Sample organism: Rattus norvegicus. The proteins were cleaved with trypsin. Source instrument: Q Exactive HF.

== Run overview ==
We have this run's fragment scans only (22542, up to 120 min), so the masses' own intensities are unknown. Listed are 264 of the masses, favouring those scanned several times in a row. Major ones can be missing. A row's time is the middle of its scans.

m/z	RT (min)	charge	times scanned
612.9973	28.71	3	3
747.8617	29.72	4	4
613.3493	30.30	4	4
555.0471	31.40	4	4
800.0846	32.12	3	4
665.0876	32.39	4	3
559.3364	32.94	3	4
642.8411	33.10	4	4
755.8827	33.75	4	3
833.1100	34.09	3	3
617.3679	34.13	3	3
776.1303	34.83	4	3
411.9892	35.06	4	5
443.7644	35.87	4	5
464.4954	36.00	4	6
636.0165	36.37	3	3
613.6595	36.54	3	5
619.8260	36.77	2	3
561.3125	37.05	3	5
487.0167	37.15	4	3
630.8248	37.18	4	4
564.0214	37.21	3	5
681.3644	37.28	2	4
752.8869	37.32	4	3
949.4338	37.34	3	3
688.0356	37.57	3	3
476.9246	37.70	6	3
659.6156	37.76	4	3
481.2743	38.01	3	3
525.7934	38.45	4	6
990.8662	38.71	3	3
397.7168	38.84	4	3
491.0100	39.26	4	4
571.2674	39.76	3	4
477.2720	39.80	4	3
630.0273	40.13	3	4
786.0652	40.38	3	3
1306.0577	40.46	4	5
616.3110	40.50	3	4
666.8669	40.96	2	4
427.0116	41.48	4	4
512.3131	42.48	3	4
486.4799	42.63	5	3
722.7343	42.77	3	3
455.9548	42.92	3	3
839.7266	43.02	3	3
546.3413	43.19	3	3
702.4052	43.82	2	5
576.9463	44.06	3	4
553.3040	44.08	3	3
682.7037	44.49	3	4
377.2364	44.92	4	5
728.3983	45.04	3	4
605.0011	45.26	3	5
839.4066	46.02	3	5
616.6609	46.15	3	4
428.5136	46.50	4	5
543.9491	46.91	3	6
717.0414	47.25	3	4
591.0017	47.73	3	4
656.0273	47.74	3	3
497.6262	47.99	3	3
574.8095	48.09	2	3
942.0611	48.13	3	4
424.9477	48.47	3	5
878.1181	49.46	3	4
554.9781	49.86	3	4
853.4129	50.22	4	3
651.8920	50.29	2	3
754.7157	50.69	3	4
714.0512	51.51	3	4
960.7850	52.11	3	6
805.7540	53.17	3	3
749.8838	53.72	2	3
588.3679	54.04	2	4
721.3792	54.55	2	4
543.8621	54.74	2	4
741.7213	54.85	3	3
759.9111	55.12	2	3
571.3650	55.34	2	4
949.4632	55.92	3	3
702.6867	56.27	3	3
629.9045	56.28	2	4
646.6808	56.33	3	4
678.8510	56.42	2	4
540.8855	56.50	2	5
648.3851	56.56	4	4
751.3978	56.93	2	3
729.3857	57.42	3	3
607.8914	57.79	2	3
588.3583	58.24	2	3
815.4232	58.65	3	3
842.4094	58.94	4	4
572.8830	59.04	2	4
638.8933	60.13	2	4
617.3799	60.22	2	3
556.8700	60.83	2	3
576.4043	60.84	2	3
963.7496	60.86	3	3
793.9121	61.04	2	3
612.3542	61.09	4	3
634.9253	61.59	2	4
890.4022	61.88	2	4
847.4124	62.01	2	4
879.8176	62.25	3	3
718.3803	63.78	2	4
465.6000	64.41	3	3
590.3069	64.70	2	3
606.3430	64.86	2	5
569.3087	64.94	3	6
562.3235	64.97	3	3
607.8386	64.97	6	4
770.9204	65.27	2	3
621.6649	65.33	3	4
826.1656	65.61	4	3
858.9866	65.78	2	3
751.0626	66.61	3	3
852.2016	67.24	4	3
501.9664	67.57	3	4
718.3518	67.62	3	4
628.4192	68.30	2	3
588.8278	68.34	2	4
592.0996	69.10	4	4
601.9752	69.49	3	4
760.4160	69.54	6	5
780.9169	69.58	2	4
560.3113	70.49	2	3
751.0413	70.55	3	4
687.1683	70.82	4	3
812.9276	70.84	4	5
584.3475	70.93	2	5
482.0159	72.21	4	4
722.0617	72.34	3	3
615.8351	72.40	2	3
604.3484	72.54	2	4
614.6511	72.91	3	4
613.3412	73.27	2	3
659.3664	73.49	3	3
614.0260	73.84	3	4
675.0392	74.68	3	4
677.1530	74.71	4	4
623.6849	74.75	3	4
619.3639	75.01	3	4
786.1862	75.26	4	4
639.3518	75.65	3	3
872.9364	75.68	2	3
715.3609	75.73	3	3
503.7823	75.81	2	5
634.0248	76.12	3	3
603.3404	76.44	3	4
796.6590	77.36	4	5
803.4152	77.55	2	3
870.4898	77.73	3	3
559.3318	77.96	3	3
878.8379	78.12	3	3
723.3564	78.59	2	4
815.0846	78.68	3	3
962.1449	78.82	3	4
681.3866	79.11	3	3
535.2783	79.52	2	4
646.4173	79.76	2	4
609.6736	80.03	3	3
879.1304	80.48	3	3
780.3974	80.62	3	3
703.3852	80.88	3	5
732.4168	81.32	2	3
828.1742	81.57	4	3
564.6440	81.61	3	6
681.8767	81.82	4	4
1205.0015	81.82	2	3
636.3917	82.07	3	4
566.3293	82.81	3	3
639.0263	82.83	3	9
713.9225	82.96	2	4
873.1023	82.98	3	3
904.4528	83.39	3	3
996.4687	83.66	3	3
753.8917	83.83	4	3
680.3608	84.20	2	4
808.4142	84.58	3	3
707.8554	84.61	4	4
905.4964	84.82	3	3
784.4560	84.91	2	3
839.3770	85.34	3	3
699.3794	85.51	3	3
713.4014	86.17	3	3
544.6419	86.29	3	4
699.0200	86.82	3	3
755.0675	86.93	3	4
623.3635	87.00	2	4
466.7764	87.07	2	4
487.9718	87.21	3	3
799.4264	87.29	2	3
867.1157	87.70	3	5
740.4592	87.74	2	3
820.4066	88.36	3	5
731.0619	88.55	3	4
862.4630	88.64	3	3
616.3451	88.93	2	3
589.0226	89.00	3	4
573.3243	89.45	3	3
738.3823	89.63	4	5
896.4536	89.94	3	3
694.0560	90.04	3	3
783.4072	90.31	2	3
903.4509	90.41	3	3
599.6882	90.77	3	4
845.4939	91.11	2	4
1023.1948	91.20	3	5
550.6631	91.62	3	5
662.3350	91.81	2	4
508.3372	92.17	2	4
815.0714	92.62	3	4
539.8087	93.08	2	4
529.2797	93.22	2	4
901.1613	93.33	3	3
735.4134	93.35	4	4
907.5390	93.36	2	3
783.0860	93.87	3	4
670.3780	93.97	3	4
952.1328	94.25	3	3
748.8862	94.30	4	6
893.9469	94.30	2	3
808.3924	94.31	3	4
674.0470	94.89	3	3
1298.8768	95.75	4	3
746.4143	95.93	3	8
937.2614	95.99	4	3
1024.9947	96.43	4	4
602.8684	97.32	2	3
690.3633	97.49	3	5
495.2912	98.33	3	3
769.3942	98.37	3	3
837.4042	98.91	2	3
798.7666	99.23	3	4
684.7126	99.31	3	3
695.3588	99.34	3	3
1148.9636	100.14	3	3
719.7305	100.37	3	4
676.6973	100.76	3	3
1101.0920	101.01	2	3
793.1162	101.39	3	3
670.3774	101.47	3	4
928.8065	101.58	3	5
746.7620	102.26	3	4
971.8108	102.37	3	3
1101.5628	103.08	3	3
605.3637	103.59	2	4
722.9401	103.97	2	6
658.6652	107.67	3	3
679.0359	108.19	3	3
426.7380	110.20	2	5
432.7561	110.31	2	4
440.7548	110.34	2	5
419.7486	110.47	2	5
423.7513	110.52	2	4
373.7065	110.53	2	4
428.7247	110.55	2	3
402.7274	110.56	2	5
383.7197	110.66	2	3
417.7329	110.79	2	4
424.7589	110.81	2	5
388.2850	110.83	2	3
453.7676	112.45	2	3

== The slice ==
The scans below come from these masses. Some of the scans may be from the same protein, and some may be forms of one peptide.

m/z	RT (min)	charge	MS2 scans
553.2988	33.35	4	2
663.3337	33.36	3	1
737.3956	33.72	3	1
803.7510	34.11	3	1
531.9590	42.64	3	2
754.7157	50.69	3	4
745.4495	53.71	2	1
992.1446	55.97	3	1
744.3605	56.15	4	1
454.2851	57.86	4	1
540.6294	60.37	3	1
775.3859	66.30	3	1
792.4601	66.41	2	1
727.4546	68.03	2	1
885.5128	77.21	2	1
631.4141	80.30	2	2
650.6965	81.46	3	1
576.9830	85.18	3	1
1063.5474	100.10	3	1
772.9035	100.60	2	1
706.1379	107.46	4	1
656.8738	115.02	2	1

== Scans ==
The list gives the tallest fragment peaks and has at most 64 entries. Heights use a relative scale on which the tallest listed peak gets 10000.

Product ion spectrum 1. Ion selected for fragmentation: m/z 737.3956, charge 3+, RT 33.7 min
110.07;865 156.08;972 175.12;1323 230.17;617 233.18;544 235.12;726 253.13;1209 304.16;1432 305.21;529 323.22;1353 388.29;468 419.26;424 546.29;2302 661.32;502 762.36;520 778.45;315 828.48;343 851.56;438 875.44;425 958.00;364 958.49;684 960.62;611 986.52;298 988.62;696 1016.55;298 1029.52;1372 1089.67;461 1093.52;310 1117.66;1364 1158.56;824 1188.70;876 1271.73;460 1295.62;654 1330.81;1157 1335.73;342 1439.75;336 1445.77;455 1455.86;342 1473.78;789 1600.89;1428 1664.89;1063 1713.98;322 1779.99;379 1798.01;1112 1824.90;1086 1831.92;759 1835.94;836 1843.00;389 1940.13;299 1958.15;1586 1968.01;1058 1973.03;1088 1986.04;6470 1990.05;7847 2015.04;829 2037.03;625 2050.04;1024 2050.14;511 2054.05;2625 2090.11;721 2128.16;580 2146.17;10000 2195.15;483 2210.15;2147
Shortlist:
* (tmtpro)-NK(tmtpro)HEAM(ox)ITDLEER (0.99)
Fragment assignments: imm H = 110.07, y1 = 175.12, y2 = 304.16, whole tag = 305.21, b1 = 419.26, y4 = 546.29, y5 = 661.32, y6 = 762.36, b2 = 851.56, y7 = 875.44, y8-CH4SO = 958.49, a3 = 960.62, b3 = 988.62, y9-CH4SO = 1029.52, a4 = 1089.67, y9 = 1093.52, b4 = 1117.66, y10-CH4SO = 1158.56, b5 = 1188.70, b6-CH4SO = 1271.73, y11-CH4SO = 1295.62, b6 = 1335.73, b9-CH4SO = 1600.89, b9 = 1664.89, b10-CH4SO = 1713.98

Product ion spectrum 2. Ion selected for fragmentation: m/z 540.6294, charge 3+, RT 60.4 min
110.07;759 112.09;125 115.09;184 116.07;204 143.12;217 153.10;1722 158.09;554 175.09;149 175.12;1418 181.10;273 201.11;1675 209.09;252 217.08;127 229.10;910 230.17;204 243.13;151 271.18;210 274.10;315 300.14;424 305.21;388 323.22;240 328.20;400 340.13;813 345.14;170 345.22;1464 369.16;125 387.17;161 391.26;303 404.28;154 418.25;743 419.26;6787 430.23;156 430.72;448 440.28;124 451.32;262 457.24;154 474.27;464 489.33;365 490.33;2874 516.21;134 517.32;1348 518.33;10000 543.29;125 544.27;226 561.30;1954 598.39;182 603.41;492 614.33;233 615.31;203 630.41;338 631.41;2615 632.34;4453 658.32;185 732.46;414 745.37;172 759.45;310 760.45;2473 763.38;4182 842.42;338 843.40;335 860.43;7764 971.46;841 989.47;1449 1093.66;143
Shortlist:
* (tmtpro)-NVIEPMASEGLR (0.99)
Fragment assignments: imm R-NH3 = 112.09, y1-NH3 = 158.09, y1 = 175.12, int PM-CO = 201.11, int SE = 217.08, int PM = 229.10, int IE = 243.13, y2-NH3 = 271.18, int SEG = 274.10, int PMA = 300.14, whole tag = 305.21, y3-NH3 = 328.20, int ASEG = 345.14, y3 = 345.22, int PMAS = 387.17, a1 = 391.26, b1 = 419.26, y8++ = 430.72, y4-NH3 = 457.24, y4 = 474.27, a2 = 490.33, int PMASE = 516.21, b2 = 518.33, y5-H2O = 543.29, y5-NH3 = 544.27, y5 = 561.30, a3 = 603.41, y6-H2O = 614.33, y6-NH3 = 615.31, b3 = 631.41, y6 = 632.34, a4 = 732.46, y7-H2O = 745.37, b4 = 760.45, y7 = 763.38, y8-H2O = 842.42, y8-NH3 = 843.40, y8 = 860.43, y9-H2O = 971.46, y9 = 989.47

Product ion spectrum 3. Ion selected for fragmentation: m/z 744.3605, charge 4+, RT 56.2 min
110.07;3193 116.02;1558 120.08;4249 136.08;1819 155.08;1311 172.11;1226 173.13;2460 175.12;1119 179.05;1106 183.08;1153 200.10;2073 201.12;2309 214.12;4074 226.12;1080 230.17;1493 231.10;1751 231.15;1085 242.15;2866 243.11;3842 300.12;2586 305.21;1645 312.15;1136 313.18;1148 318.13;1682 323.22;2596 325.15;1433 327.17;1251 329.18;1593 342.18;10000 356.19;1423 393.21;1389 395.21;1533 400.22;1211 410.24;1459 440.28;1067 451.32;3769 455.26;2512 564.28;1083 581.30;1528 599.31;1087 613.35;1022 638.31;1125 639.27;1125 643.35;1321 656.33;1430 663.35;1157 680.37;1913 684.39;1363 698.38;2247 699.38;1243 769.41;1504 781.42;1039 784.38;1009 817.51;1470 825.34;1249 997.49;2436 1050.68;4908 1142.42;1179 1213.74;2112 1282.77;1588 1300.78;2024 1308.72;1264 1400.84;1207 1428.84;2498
Shortlist:
* (tmtpro)-K(tmtpro)VVDYSQFQESDDADEDYGR (0.90)
Fragment assignments: imm F = 120.08, imm Y = 136.08, y1 = 175.12, whole tag = 305.21, y3 = 395.21, y5 = 639.27, y7 = 825.34, b4 = 1050.68, y10 = 1142.42, b5 = 1213.74, b6-H2O = 1282.77, b6 = 1300.78, a7 = 1400.84, b7 = 1428.84

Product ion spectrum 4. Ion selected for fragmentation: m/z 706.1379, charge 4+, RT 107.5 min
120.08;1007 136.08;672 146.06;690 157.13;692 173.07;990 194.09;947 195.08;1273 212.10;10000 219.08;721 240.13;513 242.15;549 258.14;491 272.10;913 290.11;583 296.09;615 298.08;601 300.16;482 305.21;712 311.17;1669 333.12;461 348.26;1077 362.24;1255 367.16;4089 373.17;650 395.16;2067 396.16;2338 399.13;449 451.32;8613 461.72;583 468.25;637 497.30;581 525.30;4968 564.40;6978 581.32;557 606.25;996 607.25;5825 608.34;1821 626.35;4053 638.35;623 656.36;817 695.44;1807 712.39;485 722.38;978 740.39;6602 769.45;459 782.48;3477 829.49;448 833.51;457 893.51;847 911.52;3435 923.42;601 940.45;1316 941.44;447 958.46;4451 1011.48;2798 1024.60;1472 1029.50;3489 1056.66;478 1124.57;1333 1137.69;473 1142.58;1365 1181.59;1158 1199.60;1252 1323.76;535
Shortlist:
* (tmtpro)-GYTNW(diox)AIGLSVADLIESMLK(tmtpro) (0.90)
Fragment assignments: imm Y = 136.08, int GLS-H2O = 240.13, int AIG = 242.15, int GLS = 258.14, int W(diox)A = 290.11, int ADL = 300.16, whole tag = 305.21, int NW(diox) = 333.12, b1 = 362.24, int SVAD = 373.17, y1 = 451.32, a2 = 497.30, b2 = 525.30, y2 = 564.40, b3-H2O = 608.34, b3 = 626.35, y3 = 695.44, a4 = 712.39, b4-H2O = 722.38, b4 = 740.39, y4 = 782.48, y5-H2O = 893.51, y5 = 911.52, b5-H2O = 940.45, b5-NH3 = 941.44, b5 = 958.46, b6-H2O = 1011.48, y6 = 1024.60, b6 = 1029.50, b7-H2O = 1124.57, y7 = 1137.69, b7 = 1142.58, b8-H2O = 1181.59, b8 = 1199.60, y9 = 1323.76

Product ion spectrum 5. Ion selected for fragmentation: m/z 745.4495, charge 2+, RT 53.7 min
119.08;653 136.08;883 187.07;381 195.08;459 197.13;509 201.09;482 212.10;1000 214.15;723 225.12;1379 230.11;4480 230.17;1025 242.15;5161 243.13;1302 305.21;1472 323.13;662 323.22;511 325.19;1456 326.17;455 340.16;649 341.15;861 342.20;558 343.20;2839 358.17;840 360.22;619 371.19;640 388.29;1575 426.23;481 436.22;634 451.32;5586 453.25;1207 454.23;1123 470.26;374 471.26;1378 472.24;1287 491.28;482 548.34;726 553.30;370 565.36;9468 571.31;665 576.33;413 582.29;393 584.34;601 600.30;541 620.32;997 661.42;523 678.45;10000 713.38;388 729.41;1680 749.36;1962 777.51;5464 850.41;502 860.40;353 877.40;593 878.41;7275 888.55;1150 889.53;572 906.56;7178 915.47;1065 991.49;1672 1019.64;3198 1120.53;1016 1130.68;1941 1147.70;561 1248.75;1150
Shortlist:
* IQTQIEVINK(tmtpro) (0.99)
Fragment assignments: int QT-H2O = 212.10, a2 = 214.15, b2-NH3 = 225.12, int QT = 230.11, b2 = 242.15, int IE = 243.13, whole tag = 305.21, b3-H2O = 325.19, b3-NH3 = 326.17, int QTQ-H2O = 340.16, int IEV = 342.20, b3 = 343.20, int QTQ = 358.17, int QIE = 371.19, y1 = 451.32, b4-H2O = 453.25, b4-NH3 = 454.23, int QIEV = 470.26, b4 = 471.26, int TQIE = 472.24, y2-NH3 = 548.34, y2 = 565.36, b5 = 584.34, y3-NH3 = 661.42, y3 = 678.45, b6 = 713.38, y4 = 777.51, y5-H2O = 888.55, y5-NH3 = 889.53, y5 = 906.56, y6 = 1019.64, y7-NH3 = 1130.68, y7 = 1147.70, y8 = 1248.75

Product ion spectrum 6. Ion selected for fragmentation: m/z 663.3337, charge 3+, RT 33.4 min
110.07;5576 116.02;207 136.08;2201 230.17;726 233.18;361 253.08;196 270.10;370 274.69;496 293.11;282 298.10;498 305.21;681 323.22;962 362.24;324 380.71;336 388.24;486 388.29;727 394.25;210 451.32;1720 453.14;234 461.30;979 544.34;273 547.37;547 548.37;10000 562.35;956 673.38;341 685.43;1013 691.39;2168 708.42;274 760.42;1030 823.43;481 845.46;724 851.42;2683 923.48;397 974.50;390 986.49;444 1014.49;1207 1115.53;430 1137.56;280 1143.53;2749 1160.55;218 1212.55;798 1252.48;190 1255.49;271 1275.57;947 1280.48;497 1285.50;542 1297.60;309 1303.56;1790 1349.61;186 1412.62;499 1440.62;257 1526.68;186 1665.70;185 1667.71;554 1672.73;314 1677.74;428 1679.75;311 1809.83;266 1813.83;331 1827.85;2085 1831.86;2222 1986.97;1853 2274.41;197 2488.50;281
Shortlist:
* (tmtpro)-GVTEC(cam)YEC(cam)HPK(tmtpro) (0.99)
Fragment assignments: imm H = 110.07, imm Y = 136.08, int C(cam)H-CO = 270.10, y2++ = 274.69, int YE = 293.11, int C(cam)H = 298.10, whole tag = 305.21, b1 = 362.24, y1 = 451.32, int EC(cam)Y = 453.14, b2 = 461.30, b3-H2O = 544.34, y2 = 548.37, b3 = 562.35, b4-H2O = 673.38, y3 = 685.43, b4 = 691.39, a5 = 823.43, y4 = 845.46, b5 = 851.42, y5 = 974.50, a6 = 986.49, b6 = 1014.49, a7 = 1115.53, y6 = 1137.56, b7 = 1143.53, a8 = 1275.57, y7 = 1297.60, b8 = 1303.56, a9 = 1412.62, b9 = 1440.62

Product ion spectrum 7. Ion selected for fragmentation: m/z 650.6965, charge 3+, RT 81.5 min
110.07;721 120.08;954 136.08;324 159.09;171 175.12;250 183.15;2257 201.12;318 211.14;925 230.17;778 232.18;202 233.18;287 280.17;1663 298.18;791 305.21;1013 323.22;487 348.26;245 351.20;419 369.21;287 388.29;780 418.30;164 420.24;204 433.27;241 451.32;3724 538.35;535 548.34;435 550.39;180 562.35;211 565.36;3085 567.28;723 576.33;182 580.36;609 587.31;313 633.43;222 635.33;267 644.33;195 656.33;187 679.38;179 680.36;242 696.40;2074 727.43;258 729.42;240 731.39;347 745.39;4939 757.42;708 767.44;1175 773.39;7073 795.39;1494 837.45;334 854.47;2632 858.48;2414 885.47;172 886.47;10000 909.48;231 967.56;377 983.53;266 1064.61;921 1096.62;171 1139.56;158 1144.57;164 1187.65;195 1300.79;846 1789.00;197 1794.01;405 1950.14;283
Shortlist:
* (tmtpro)-QN(-nh3)GWLPISAMNK(tmtpro) (0.70)
Fragment assignments: imm W = 159.09, int LP-CO = 183.15, int IS = 201.12, int LP = 211.14, int PIS-H2O = 280.17, int PIS = 298.18, whole tag = 305.21, int PISA = 369.21, b1 = 433.27, y1 = 451.32, y2-NH3 = 548.34, y2 = 565.36, b3 = 587.31, y3-NH3 = 679.38, y3 = 696.40, a4 = 745.39, y4 = 767.44, b4 = 773.39, y5-NH3 = 837.45, y5 = 854.47, a5 = 858.48, b5 = 886.47, y6 = 967.56, b6 = 983.53, y7 = 1064.61, b7 = 1096.62

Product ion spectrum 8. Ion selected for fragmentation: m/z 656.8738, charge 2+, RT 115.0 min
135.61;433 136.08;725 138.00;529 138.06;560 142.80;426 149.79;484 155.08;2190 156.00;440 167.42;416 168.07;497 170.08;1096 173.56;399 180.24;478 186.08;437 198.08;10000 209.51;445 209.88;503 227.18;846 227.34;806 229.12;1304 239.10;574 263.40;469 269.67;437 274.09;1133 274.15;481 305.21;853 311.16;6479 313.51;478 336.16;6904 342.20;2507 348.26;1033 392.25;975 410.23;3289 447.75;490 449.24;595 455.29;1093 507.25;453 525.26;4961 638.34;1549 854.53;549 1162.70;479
Shortlist: none found

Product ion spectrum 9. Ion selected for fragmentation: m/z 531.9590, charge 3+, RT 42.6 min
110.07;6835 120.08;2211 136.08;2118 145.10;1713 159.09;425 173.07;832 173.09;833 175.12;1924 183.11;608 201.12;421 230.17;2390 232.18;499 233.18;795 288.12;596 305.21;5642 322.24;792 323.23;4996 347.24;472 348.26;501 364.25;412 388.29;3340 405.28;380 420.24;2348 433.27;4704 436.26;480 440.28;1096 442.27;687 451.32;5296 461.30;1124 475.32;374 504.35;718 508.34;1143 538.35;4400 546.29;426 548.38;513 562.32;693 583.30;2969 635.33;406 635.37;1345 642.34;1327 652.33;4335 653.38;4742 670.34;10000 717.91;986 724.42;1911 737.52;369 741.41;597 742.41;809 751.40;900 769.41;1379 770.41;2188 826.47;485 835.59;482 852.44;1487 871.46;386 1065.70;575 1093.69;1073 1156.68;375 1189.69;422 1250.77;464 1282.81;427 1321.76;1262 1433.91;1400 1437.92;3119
Shortlist:
* (tmtpro)-DYSVTAN(deam)SK(tmtpro) (0.99)
Fragment assignments: imm Y = 136.08, int TA-CO = 145.10, int TA = 173.09, int VT-H2O = 183.11, int VT = 201.12, int TAN(deam) = 288.12, whole tag = 305.21, b1 = 420.24, y1 = 451.32, y2 = 538.35, b2 = 583.30, y3-H2O = 635.37, a3 = 642.34, b3-H2O = 652.33, y3 = 653.38, b3 = 670.34, y4 = 724.42, a4 = 741.41, b4-H2O = 751.40, b4 = 769.41, b5-H2O = 852.44

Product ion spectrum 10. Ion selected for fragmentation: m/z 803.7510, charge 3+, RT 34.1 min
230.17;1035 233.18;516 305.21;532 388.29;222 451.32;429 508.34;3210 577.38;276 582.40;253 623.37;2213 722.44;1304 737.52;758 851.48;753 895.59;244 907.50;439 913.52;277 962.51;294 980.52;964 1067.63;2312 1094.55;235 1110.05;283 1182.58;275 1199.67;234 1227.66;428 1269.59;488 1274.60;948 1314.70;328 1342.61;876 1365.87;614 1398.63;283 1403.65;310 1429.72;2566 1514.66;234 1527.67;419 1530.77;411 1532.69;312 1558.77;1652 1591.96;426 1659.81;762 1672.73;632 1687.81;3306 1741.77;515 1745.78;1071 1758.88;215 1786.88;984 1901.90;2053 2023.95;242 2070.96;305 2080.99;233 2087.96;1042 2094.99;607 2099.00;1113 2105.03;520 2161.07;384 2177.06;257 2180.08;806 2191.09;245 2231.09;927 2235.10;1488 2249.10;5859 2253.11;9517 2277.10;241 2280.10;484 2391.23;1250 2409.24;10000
Shortlist:
* (tmtpro)-K(tmtpro)GTGDC(cam)SDEEVDGK(tmtpro) (0.99)
Fragment assignments: whole tag = 305.21, y1 = 451.32, y2 = 508.34, y3 = 623.37, y4 = 722.44, b1 = 737.52, y5 = 851.48, b3 = 895.59, y6-H2O = 962.51, y6 = 980.52, b5 = 1067.63, y8 = 1182.58, a6 = 1199.67, b6 = 1227.66, b7 = 1314.70, y9 = 1342.61, b8 = 1429.72, y11 = 1514.66, a9 = 1530.77, b9 = 1558.77, a10 = 1659.81, y13 = 1672.73, b10 = 1687.81, a11 = 1758.88, b11 = 1786.88, b12 = 1901.90, parent = 2409.24

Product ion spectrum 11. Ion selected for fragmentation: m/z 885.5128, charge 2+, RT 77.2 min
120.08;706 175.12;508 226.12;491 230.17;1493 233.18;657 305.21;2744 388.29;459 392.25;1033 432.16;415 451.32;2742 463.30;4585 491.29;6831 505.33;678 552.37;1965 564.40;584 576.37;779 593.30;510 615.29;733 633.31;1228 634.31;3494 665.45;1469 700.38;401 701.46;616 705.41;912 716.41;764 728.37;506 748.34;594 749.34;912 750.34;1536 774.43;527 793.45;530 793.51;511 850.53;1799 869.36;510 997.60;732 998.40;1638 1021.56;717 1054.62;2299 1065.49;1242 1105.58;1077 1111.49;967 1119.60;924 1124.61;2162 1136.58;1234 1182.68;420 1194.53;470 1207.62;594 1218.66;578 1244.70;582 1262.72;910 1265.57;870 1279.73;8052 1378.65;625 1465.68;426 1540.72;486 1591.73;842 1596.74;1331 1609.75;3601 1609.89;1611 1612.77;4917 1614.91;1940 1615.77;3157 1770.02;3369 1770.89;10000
Shortlist:
* (tmtpro)-WPQGFGQLTK(tmtpro) (0.99)
Fragment assignments: imm F = 120.08, whole tag = 305.21, y1 = 451.32, a1 = 463.30, b1 = 491.29, y2 = 552.37, int PQGFGQ = 615.29, y3 = 665.45, b3 = 716.41, y4 = 793.51, y5 = 850.53, y6 = 997.60, y7 = 1054.62, b7 = 1105.58, y8 = 1182.68, b8 = 1218.66, y9-NH3 = 1262.72, y9 = 1279.73, parent = 1770.02

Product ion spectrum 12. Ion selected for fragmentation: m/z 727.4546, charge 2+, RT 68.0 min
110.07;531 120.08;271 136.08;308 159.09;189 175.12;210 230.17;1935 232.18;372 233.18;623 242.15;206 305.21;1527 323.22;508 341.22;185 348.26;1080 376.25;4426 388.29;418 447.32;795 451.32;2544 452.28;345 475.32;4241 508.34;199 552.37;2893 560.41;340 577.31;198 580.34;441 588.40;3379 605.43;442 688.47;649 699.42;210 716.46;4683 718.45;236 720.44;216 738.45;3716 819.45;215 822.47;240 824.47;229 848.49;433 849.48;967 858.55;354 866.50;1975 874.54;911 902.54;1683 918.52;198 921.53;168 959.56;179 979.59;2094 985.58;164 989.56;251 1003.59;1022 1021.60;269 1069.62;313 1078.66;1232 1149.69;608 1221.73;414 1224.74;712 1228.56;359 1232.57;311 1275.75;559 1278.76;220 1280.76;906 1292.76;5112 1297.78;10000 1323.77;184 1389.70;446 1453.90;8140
Shortlist:
* (tmtpro)-AVLQWTK(tmtpro) (0.99)
Fragment assignments: imm W = 159.09, int LQ = 242.15, whole tag = 305.21, int VLQ = 341.22, a1 = 348.26, b1 = 376.25, a2 = 447.32, y1 = 451.32, b2 = 475.32, y2 = 552.37, a3 = 560.41, b3 = 588.40, a4 = 688.47, b4 = 716.46, parent-H2O++ = 718.45, y3-H2O = 720.44, y3 = 738.45, y4-H2O = 848.49, y4-NH3 = 849.48, y4 = 866.50, a5 = 874.54, b5 = 902.54, y5 = 979.59, b6-H2O = 985.58, b6 = 1003.59, y6 = 1078.66, parent = 1453.90

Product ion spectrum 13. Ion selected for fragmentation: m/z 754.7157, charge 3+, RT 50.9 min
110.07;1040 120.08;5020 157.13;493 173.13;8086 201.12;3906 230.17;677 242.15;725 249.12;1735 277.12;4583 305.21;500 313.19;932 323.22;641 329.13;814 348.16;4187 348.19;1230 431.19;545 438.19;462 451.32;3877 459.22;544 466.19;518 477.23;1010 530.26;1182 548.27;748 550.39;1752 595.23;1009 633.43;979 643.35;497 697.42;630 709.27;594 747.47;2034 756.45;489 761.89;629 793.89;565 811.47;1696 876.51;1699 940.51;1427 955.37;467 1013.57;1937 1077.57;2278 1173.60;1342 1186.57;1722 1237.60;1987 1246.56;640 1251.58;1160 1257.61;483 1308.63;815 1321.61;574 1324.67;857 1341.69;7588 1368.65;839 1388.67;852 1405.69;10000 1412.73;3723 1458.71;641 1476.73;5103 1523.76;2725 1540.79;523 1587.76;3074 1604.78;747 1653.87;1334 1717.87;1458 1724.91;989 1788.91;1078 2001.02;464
Shortlist: unknown

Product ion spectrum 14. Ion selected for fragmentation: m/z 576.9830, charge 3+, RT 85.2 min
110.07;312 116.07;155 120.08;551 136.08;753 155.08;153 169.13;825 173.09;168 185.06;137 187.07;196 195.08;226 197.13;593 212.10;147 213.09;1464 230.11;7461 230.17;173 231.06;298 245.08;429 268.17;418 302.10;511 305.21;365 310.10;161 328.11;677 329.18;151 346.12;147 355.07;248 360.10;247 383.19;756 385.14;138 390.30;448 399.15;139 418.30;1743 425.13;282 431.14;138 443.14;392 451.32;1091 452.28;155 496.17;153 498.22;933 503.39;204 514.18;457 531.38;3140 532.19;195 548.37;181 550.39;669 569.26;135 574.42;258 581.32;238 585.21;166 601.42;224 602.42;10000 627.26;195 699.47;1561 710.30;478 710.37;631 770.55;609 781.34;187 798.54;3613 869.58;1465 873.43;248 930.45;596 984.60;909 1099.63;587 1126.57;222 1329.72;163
Shortlist:
* (tmtpro)-LIAPVADDETAVPN (0.99)
Fragment assignments: int TA-H2O = 155.08, int PV-CO = 169.13, int TA = 173.09, int AD = 187.07, int PV = 197.13, y2-H2O = 212.10, y2-NH3 = 213.09, y2 = 230.11, int DD = 231.06, int DE = 245.08, int APV = 268.17, int ADD = 302.10, whole tag = 305.21, int DET-H2O = 328.11, y3 = 329.18, int DET = 346.12, int DDE = 360.10, y4-NH3 = 383.19, a1 = 390.30, b1 = 418.30, int ADDE = 431.14, int PVADD = 498.22, a2 = 503.39, b2 = 531.38, a3 = 574.42, b3 = 602.42, int PVADDE = 627.26, b4 = 699.47, a5 = 770.55, b5 = 798.54, b6 = 869.58, b7 = 984.60, b8 = 1099.63, b10 = 1329.72

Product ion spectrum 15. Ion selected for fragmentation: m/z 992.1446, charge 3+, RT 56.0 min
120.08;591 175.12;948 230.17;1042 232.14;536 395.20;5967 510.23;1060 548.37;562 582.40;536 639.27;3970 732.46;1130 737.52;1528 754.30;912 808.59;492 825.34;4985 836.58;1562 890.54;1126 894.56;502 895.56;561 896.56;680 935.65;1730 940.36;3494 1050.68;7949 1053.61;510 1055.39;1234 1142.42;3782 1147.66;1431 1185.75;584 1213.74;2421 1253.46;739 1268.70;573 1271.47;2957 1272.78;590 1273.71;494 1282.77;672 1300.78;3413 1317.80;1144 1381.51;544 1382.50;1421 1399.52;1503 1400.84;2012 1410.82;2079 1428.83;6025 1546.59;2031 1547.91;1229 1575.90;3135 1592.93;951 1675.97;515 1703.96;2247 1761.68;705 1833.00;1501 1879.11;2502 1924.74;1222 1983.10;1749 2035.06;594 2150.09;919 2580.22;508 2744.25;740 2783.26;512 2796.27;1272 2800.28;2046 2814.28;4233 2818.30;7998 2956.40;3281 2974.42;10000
The same neutral mass as scan 3, at another charge and at about the same time. Recurring here: scan 3's b5, b6, b7, y1, y3, y5, y7 and y10.
Shortlist:
* (tmtpro)-K(tmtpro)VVDYSQFQESDDADEDYGR (0.99)
Fragment assignments: imm F = 120.08, y1 = 175.12, y2 = 232.14, y3 = 395.20, y4 = 510.23, y5 = 639.27, b1 = 737.52, y6 = 754.30, a2 = 808.59, y7 = 825.34, b2 = 836.58, b3 = 935.65, y8 = 940.36, b4 = 1050.68, y9 = 1055.39, y10 = 1142.42, a5 = 1185.75, b5 = 1213.74, y11-H2O = 1253.46, y11 = 1271.47, a6 = 1272.78, b6-H2O = 1282.77, b6 = 1300.78, y12-H2O = 1381.51, y12-NH3 = 1382.50, y12 = 1399.52, a7 = 1400.84, b7-H2O = 1410.82, b7 = 1428.83, y13 = 1546.59, a8 = 1547.91, b8 = 1575.90, a9 = 1675.97, b9 = 1703.96, y15 = 1761.68, b10 = 1833.00, y16 = 1924.74, b12 = 2035.06, b13 = 2150.09, b17 = 2580.22, b19-NH3 = 2783.26, parent = 2974.42

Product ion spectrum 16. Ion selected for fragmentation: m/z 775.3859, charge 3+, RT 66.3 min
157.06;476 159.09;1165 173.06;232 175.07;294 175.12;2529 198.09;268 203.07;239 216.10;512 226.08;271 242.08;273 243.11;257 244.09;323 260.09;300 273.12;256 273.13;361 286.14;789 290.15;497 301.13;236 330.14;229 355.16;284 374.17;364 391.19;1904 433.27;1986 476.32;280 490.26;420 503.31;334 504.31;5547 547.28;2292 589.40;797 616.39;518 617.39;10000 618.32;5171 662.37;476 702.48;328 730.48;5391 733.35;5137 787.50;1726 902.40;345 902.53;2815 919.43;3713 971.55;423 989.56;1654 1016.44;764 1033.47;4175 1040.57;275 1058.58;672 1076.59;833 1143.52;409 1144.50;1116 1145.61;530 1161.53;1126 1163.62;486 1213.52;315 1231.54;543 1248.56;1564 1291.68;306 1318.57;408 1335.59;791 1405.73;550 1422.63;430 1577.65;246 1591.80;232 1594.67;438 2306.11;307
Shortlist:
* (tmtpro)-QALLGDSSSQNWDAGVTDR (0.99)
Fragment assignments: int SS-H2O = 157.06, imm W = 159.09, int GD = 173.06, int SS = 175.07, y1 = 175.12, int SQ-H2O = 198.09, int DS = 203.07, int SQ = 216.10, int GDS-H2O = 242.08, int QN = 243.11, int DAG = 244.09, int GDS = 260.09, y2-NH3 = 273.12, int NW-CO = 273.13, int LGD = 286.14, y2 = 290.15, int NW = 301.13, int SQN = 330.14, y3-NH3 = 374.17, y3 = 391.19, b1 = 433.27, a2 = 476.32, y4 = 490.26, b2 = 504.31, y5 = 547.28, a3 = 589.40, b3 = 617.39, y6 = 618.32, a4 = 702.48, b4 = 730.48, y7 = 733.35, b5 = 787.50, y8-NH3 = 902.40, b6 = 902.53, y8 = 919.43, b7-H2O = 971.55, b7 = 989.56, y9-NH3 = 1016.44, y9 = 1033.47, b8-H2O = 1058.58, b8 = 1076.59, y10-H2O = 1143.52, y10-NH3 = 1144.50, b9-H2O = 1145.61, y10 = 1161.53, b9 = 1163.62, y11-NH3 = 1231.54, y11 = 1248.56, b10 = 1291.68, y12-NH3 = 1318.57, y12 = 1335.59, b11 = 1405.73, y13 = 1422.63, y15-NH3 = 1577.65, b12 = 1591.80, y15 = 1594.67

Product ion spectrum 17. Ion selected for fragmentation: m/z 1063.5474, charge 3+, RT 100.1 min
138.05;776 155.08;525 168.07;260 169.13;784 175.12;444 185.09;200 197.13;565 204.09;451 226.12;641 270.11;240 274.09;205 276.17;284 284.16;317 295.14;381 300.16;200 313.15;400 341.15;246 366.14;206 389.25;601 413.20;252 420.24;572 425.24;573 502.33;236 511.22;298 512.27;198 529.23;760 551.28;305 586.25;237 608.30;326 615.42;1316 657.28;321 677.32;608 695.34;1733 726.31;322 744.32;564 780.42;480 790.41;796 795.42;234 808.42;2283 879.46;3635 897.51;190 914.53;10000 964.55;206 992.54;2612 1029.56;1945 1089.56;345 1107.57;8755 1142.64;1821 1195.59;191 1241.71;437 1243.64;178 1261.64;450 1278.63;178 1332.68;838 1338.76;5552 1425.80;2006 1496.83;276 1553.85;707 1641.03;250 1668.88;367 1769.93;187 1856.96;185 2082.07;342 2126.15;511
Shortlist:
* (tmtpro)-DMGSIALDPGASTDGASPVLDPSDLILTR (0.99)
Fragment assignments: int PG = 155.08, int PV-CO = 169.13, y1 = 175.12, int SP = 185.09, int PV = 197.13, int PGA = 226.12, int DPG = 270.11, y2 = 276.17, int SPV = 284.16, int ALD = 300.16, int PGAS = 313.15, int DPGA = 341.15, y3 = 389.25, int LDPS = 413.20, b1 = 420.24, int PVLD = 425.24, y4 = 502.33, int PGASTD = 529.23, b2 = 551.28, b3 = 608.30, y5 = 615.42, b4-H2O = 677.32, b4 = 695.34, a5 = 780.42, b5-H2O = 790.41, b5 = 808.42, b6 = 879.46, y8-NH3 = 897.51, y8 = 914.53, a7 = 964.55, b7 = 992.54, y9 = 1029.56, b8-H2O = 1089.56, b8 = 1107.57, y10 = 1142.64, y11 = 1241.71, b10-H2O = 1243.64, b10 = 1261.64, b11 = 1332.68, y12 = 1338.76, y13 = 1425.80, y14 = 1496.83, y15 = 1553.85, y16 = 1668.88, y17 = 1769.93, y18 = 1856.96, y21 = 2082.07

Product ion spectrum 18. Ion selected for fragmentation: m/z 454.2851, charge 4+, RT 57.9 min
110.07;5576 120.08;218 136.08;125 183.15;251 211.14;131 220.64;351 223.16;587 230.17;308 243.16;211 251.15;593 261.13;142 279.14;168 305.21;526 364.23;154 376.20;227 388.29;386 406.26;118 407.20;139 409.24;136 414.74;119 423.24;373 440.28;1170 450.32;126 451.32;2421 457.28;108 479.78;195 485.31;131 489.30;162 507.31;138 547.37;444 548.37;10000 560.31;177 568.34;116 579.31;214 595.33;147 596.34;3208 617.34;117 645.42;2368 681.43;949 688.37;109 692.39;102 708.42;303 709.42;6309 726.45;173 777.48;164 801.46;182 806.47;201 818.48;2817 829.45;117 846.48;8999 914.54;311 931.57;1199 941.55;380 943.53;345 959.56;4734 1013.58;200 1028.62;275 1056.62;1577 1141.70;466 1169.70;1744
Shortlist:
* (tmtpro)-YQIHIPLPPK(tmtpro) (0.99)
Fragment assignments: imm H = 110.07, imm Y = 136.08, int IP-CO = 183.15, int IP = 211.14, int IH-CO = 223.16, int IH = 251.15, whole tag = 305.21, int IHI = 364.23, b4-H2O++ = 414.74, a1 = 440.28, y1 = 451.32, y2 = 548.37, a2 = 568.34, b2-NH3 = 579.31, b2 = 596.34, y3 = 645.42, a3 = 681.43, b3-NH3 = 692.39, b3 = 709.42, a4 = 818.48, b4-NH3 = 829.45, b4 = 846.48, a5 = 931.57, b5-H2O = 941.55, b5 = 959.56, a6 = 1028.62, b6 = 1056.62, a7 = 1141.70, b7 = 1169.70

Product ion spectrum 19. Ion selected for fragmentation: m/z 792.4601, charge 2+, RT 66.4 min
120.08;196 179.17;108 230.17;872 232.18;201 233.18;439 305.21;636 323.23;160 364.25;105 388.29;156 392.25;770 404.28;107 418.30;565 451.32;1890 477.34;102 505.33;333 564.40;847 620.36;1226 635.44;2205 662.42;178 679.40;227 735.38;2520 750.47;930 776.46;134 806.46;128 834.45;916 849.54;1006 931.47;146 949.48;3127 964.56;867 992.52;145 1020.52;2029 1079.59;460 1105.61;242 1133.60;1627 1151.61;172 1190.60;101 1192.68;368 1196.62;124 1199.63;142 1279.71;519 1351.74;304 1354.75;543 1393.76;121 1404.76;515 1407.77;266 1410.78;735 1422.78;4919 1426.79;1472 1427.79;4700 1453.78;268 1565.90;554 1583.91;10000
Shortlist:
* (tmtpro)-SLDDVDALK(tmtpro) (0.99)
Fragment assignments: whole tag = 305.21, a1 = 364.25, b1 = 392.25, y1 = 451.32, a2 = 477.34, b2 = 505.33, y2 = 564.40, b3 = 620.36, y3 = 635.44, b4 = 735.38, y4 = 750.47, a5 = 806.46, b5 = 834.45, y5 = 849.54, b6-H2O = 931.47, b6 = 949.48, y6 = 964.56, a7 = 992.52, b7 = 1020.52, y7 = 1079.59, a8 = 1105.61, b8 = 1133.60, y8 = 1192.68, parent = 1583.91

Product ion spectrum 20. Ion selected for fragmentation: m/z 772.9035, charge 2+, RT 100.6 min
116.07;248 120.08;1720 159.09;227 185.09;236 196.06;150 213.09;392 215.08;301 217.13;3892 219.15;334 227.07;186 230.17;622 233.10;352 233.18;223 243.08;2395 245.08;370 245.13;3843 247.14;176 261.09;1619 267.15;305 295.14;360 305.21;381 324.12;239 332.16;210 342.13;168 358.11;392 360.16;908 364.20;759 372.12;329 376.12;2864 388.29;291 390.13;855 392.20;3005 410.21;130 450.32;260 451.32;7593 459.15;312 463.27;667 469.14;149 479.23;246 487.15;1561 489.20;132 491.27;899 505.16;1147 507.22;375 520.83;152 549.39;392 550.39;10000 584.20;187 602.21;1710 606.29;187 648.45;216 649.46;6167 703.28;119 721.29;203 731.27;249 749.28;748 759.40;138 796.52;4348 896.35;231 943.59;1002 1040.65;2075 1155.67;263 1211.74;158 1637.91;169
Shortlist:
* (ac)-SMEDPFFVVK(tmtpro) (0.99)
Fragment assignments: imm F = 120.08, int DP-CO = 185.09, int DP = 213.09, int PF-CO = 217.13, int FV-CO = 219.15, int ED-H2O = 227.07, a2 = 233.10, b2-H2O = 243.08, int ED = 245.08, int PF = 245.13, int FV = 247.14, b2 = 261.09, int FF-CO = 267.15, int FF = 295.14, whole tag = 305.21, int EDP-H2O = 324.12, int EDP = 342.13, int MED-H2O = 358.11, int DPF = 360.16, b3-H2O = 372.12, int MED = 376.12, b3 = 390.13, int PFF = 392.20, y1 = 451.32, b4-H2O = 487.15, int EDPF = 489.20, int PFFV = 491.27, b4 = 505.16, int DPFF = 507.22, y6++ = 520.83, y2 = 550.39, b5-H2O = 584.20, b5 = 602.21, y3 = 649.46, a6 = 721.29, b6-H2O = 731.27, b6 = 749.28, y4 = 796.52, b7 = 896.35, y5 = 943.59, y6 = 1040.65, y7 = 1155.67

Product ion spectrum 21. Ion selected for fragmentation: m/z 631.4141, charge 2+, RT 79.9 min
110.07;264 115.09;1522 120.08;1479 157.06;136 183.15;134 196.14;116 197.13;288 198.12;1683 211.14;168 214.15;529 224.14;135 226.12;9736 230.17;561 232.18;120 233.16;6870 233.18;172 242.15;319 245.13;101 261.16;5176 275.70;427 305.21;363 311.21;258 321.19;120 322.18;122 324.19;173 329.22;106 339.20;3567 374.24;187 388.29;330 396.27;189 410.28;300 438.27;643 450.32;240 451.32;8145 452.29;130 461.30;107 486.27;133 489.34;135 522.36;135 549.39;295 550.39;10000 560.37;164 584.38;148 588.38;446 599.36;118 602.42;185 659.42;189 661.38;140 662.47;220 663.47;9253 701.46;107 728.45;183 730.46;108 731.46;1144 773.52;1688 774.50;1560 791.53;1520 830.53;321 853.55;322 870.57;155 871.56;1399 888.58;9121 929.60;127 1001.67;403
Shortlist:
* FIIPQIVK(tmtpro) (0.99)
Fragment assignments: imm F = 120.08, int IP-CO = 183.15, int PQ-CO = 198.12, int IP = 211.14, int QI-CO = 214.15, int PQ = 226.12, a2 = 233.16, int QI = 242.15, b2 = 261.16, whole tag = 305.21, int IPQ = 339.20, b3 = 374.24, y4++ = 396.27, int PQIV = 438.27, y1 = 451.32, int IIPQ = 452.29, y2 = 550.39, b5 = 599.36, y3 = 663.47, y4-H2O = 773.52, y4-NH3 = 774.50, y4 = 791.53, y5-NH3 = 871.56, y5 = 888.58, y6 = 1001.67

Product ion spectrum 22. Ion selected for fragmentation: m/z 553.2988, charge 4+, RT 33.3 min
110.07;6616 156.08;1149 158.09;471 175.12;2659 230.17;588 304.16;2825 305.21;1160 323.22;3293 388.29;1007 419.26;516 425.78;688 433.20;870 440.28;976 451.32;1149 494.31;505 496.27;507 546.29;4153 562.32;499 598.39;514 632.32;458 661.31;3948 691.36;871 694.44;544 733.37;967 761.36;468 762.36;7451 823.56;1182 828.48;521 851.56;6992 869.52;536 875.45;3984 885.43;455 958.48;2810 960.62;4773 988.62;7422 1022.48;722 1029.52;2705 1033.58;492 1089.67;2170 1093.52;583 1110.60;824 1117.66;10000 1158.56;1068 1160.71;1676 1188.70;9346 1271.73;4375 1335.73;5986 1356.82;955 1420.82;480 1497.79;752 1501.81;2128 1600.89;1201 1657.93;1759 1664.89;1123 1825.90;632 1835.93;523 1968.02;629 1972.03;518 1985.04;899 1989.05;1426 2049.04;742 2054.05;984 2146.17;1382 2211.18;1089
The same neutral mass as scan 1, at another charge and at about the same time. Shared peaks include scan 1's b9, y1, y2, y4, y5, y6, y7 and y9.
Shortlist:
* (tmtpro)-NK(tmtpro)HEAM(ox)ITDLEER (0.99)
Fragment assignments: imm H = 110.07, y1-NH3 = 158.09, y1 = 175.12, y2 = 304.16, whole tag = 305.21, b1 = 419.26, y3 = 433.20, y4 = 546.29, y5 = 661.31, y6 = 762.36, a2 = 823.56, b2 = 851.56, y7 = 875.45, y8-CH4SO = 958.48, a3 = 960.62, b3 = 988.62, y8 = 1022.48, y9-CH4SO = 1029.52, a4 = 1089.67, y9 = 1093.52, b4 = 1117.66, y10-CH4SO = 1158.56, a5 = 1160.71, b5 = 1188.70, b6-CH4SO = 1271.73, b6 = 1335.73, b9-CH4SO = 1600.89, b9 = 1664.89

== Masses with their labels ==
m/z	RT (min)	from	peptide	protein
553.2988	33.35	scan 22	(tmtpro)-NK(tmtpro)HEAM(ox)ITDLEER	Myh9
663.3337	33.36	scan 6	(tmtpro)-GVTEC(cam)YEC(cam)HPK(tmtpro)	Uba2
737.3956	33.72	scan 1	(tmtpro)-NK(tmtpro)HEAM(ox)ITDLEER	Myh9
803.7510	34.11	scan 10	(tmtpro)-K(tmtpro)GTGDC(cam)SDEEVDGK(tmtpro)	Myh9
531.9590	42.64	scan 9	(tmtpro)-DYSVTAN(deam)SK(tmtpro)	Ldhb (or a close relative)
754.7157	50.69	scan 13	unassigned	-
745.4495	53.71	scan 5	IQTQIEVINK(tmtpro)	a variant or close relative of Atp2b4
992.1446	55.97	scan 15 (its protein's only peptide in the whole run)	(tmtpro)-K(tmtpro)VVDYSQFQESDDADEDYGR	Nucks1 (rests on one peptide)
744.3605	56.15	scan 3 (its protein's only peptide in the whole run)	(tmtpro)-K(tmtpro)VVDYSQFQESDDADEDYGR	Nucks1 (rests on one peptide)
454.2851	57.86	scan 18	(tmtpro)-YQIHIPLPPK(tmtpro)	Psmc2
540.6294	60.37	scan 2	(tmtpro)-NVIEPMASEGLR	Atp2b4
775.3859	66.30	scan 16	(tmtpro)-QALLGDSSSQNWDAGVTDR	Stx6
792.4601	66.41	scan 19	(tmtpro)-SLDDVDALK(tmtpro)	Arl15
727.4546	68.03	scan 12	(tmtpro)-AVLQWTK(tmtpro)	Ero1a
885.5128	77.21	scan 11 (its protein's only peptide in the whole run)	(tmtpro)-WPQGFGQLTK(tmtpro)	Acp2 (or a close relative) (rests on one peptide)
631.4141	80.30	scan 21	FIIPQIVK(tmtpro)	Ldhb
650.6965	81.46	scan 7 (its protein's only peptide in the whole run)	(tmtpro)-QN(-nh3)GWLPISAMNK(tmtpro) (uncertain)	Ndufv2, if the peptide is right (rests on one peptide)
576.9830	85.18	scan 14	(tmtpro)-LIAPVADDETAVPN	Ldhb
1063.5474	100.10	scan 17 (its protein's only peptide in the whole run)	(tmtpro)-DMGSIALDPGASTDGASPVLDPSDLILTR	Gpn1 (rests on one peptide)
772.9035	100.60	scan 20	(ac)-SMEDPFFVVK(tmtpro)	Stx6
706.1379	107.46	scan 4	(tmtpro)-GYTNW(diox)AIGLSVADLIESMLK(tmtpro)	Ldhb
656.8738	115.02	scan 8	unassigned	-

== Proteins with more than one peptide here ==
- Scans 1, 10 and 22: 2 peptides of Myosin-9 (Myh9, Q62812). These scans cover residues 1023-1035 and 1938-1951 of its 1961 residues.
- Scans 2 and 5: 2 peptides of Plasma membrane calcium-transporting ATPase 4 (Atp2b4, Q64542) or of its close relatives.
- Scans 4, 9, 14 and 21: 4 peptides of L-lactate dehydrogenase B chain (Ldhb, P42123). These scans cover residues 8-21, 83-91, 120-127 and 247-266 of its 334 residues. 1 of the peptides could also come from a close relative.
- Scans 16 and 20: 2 peptides of Syntaxin-6 (Stx6, Q63635). These scans cover residues 2-11 and 121-139 of its 255 residues.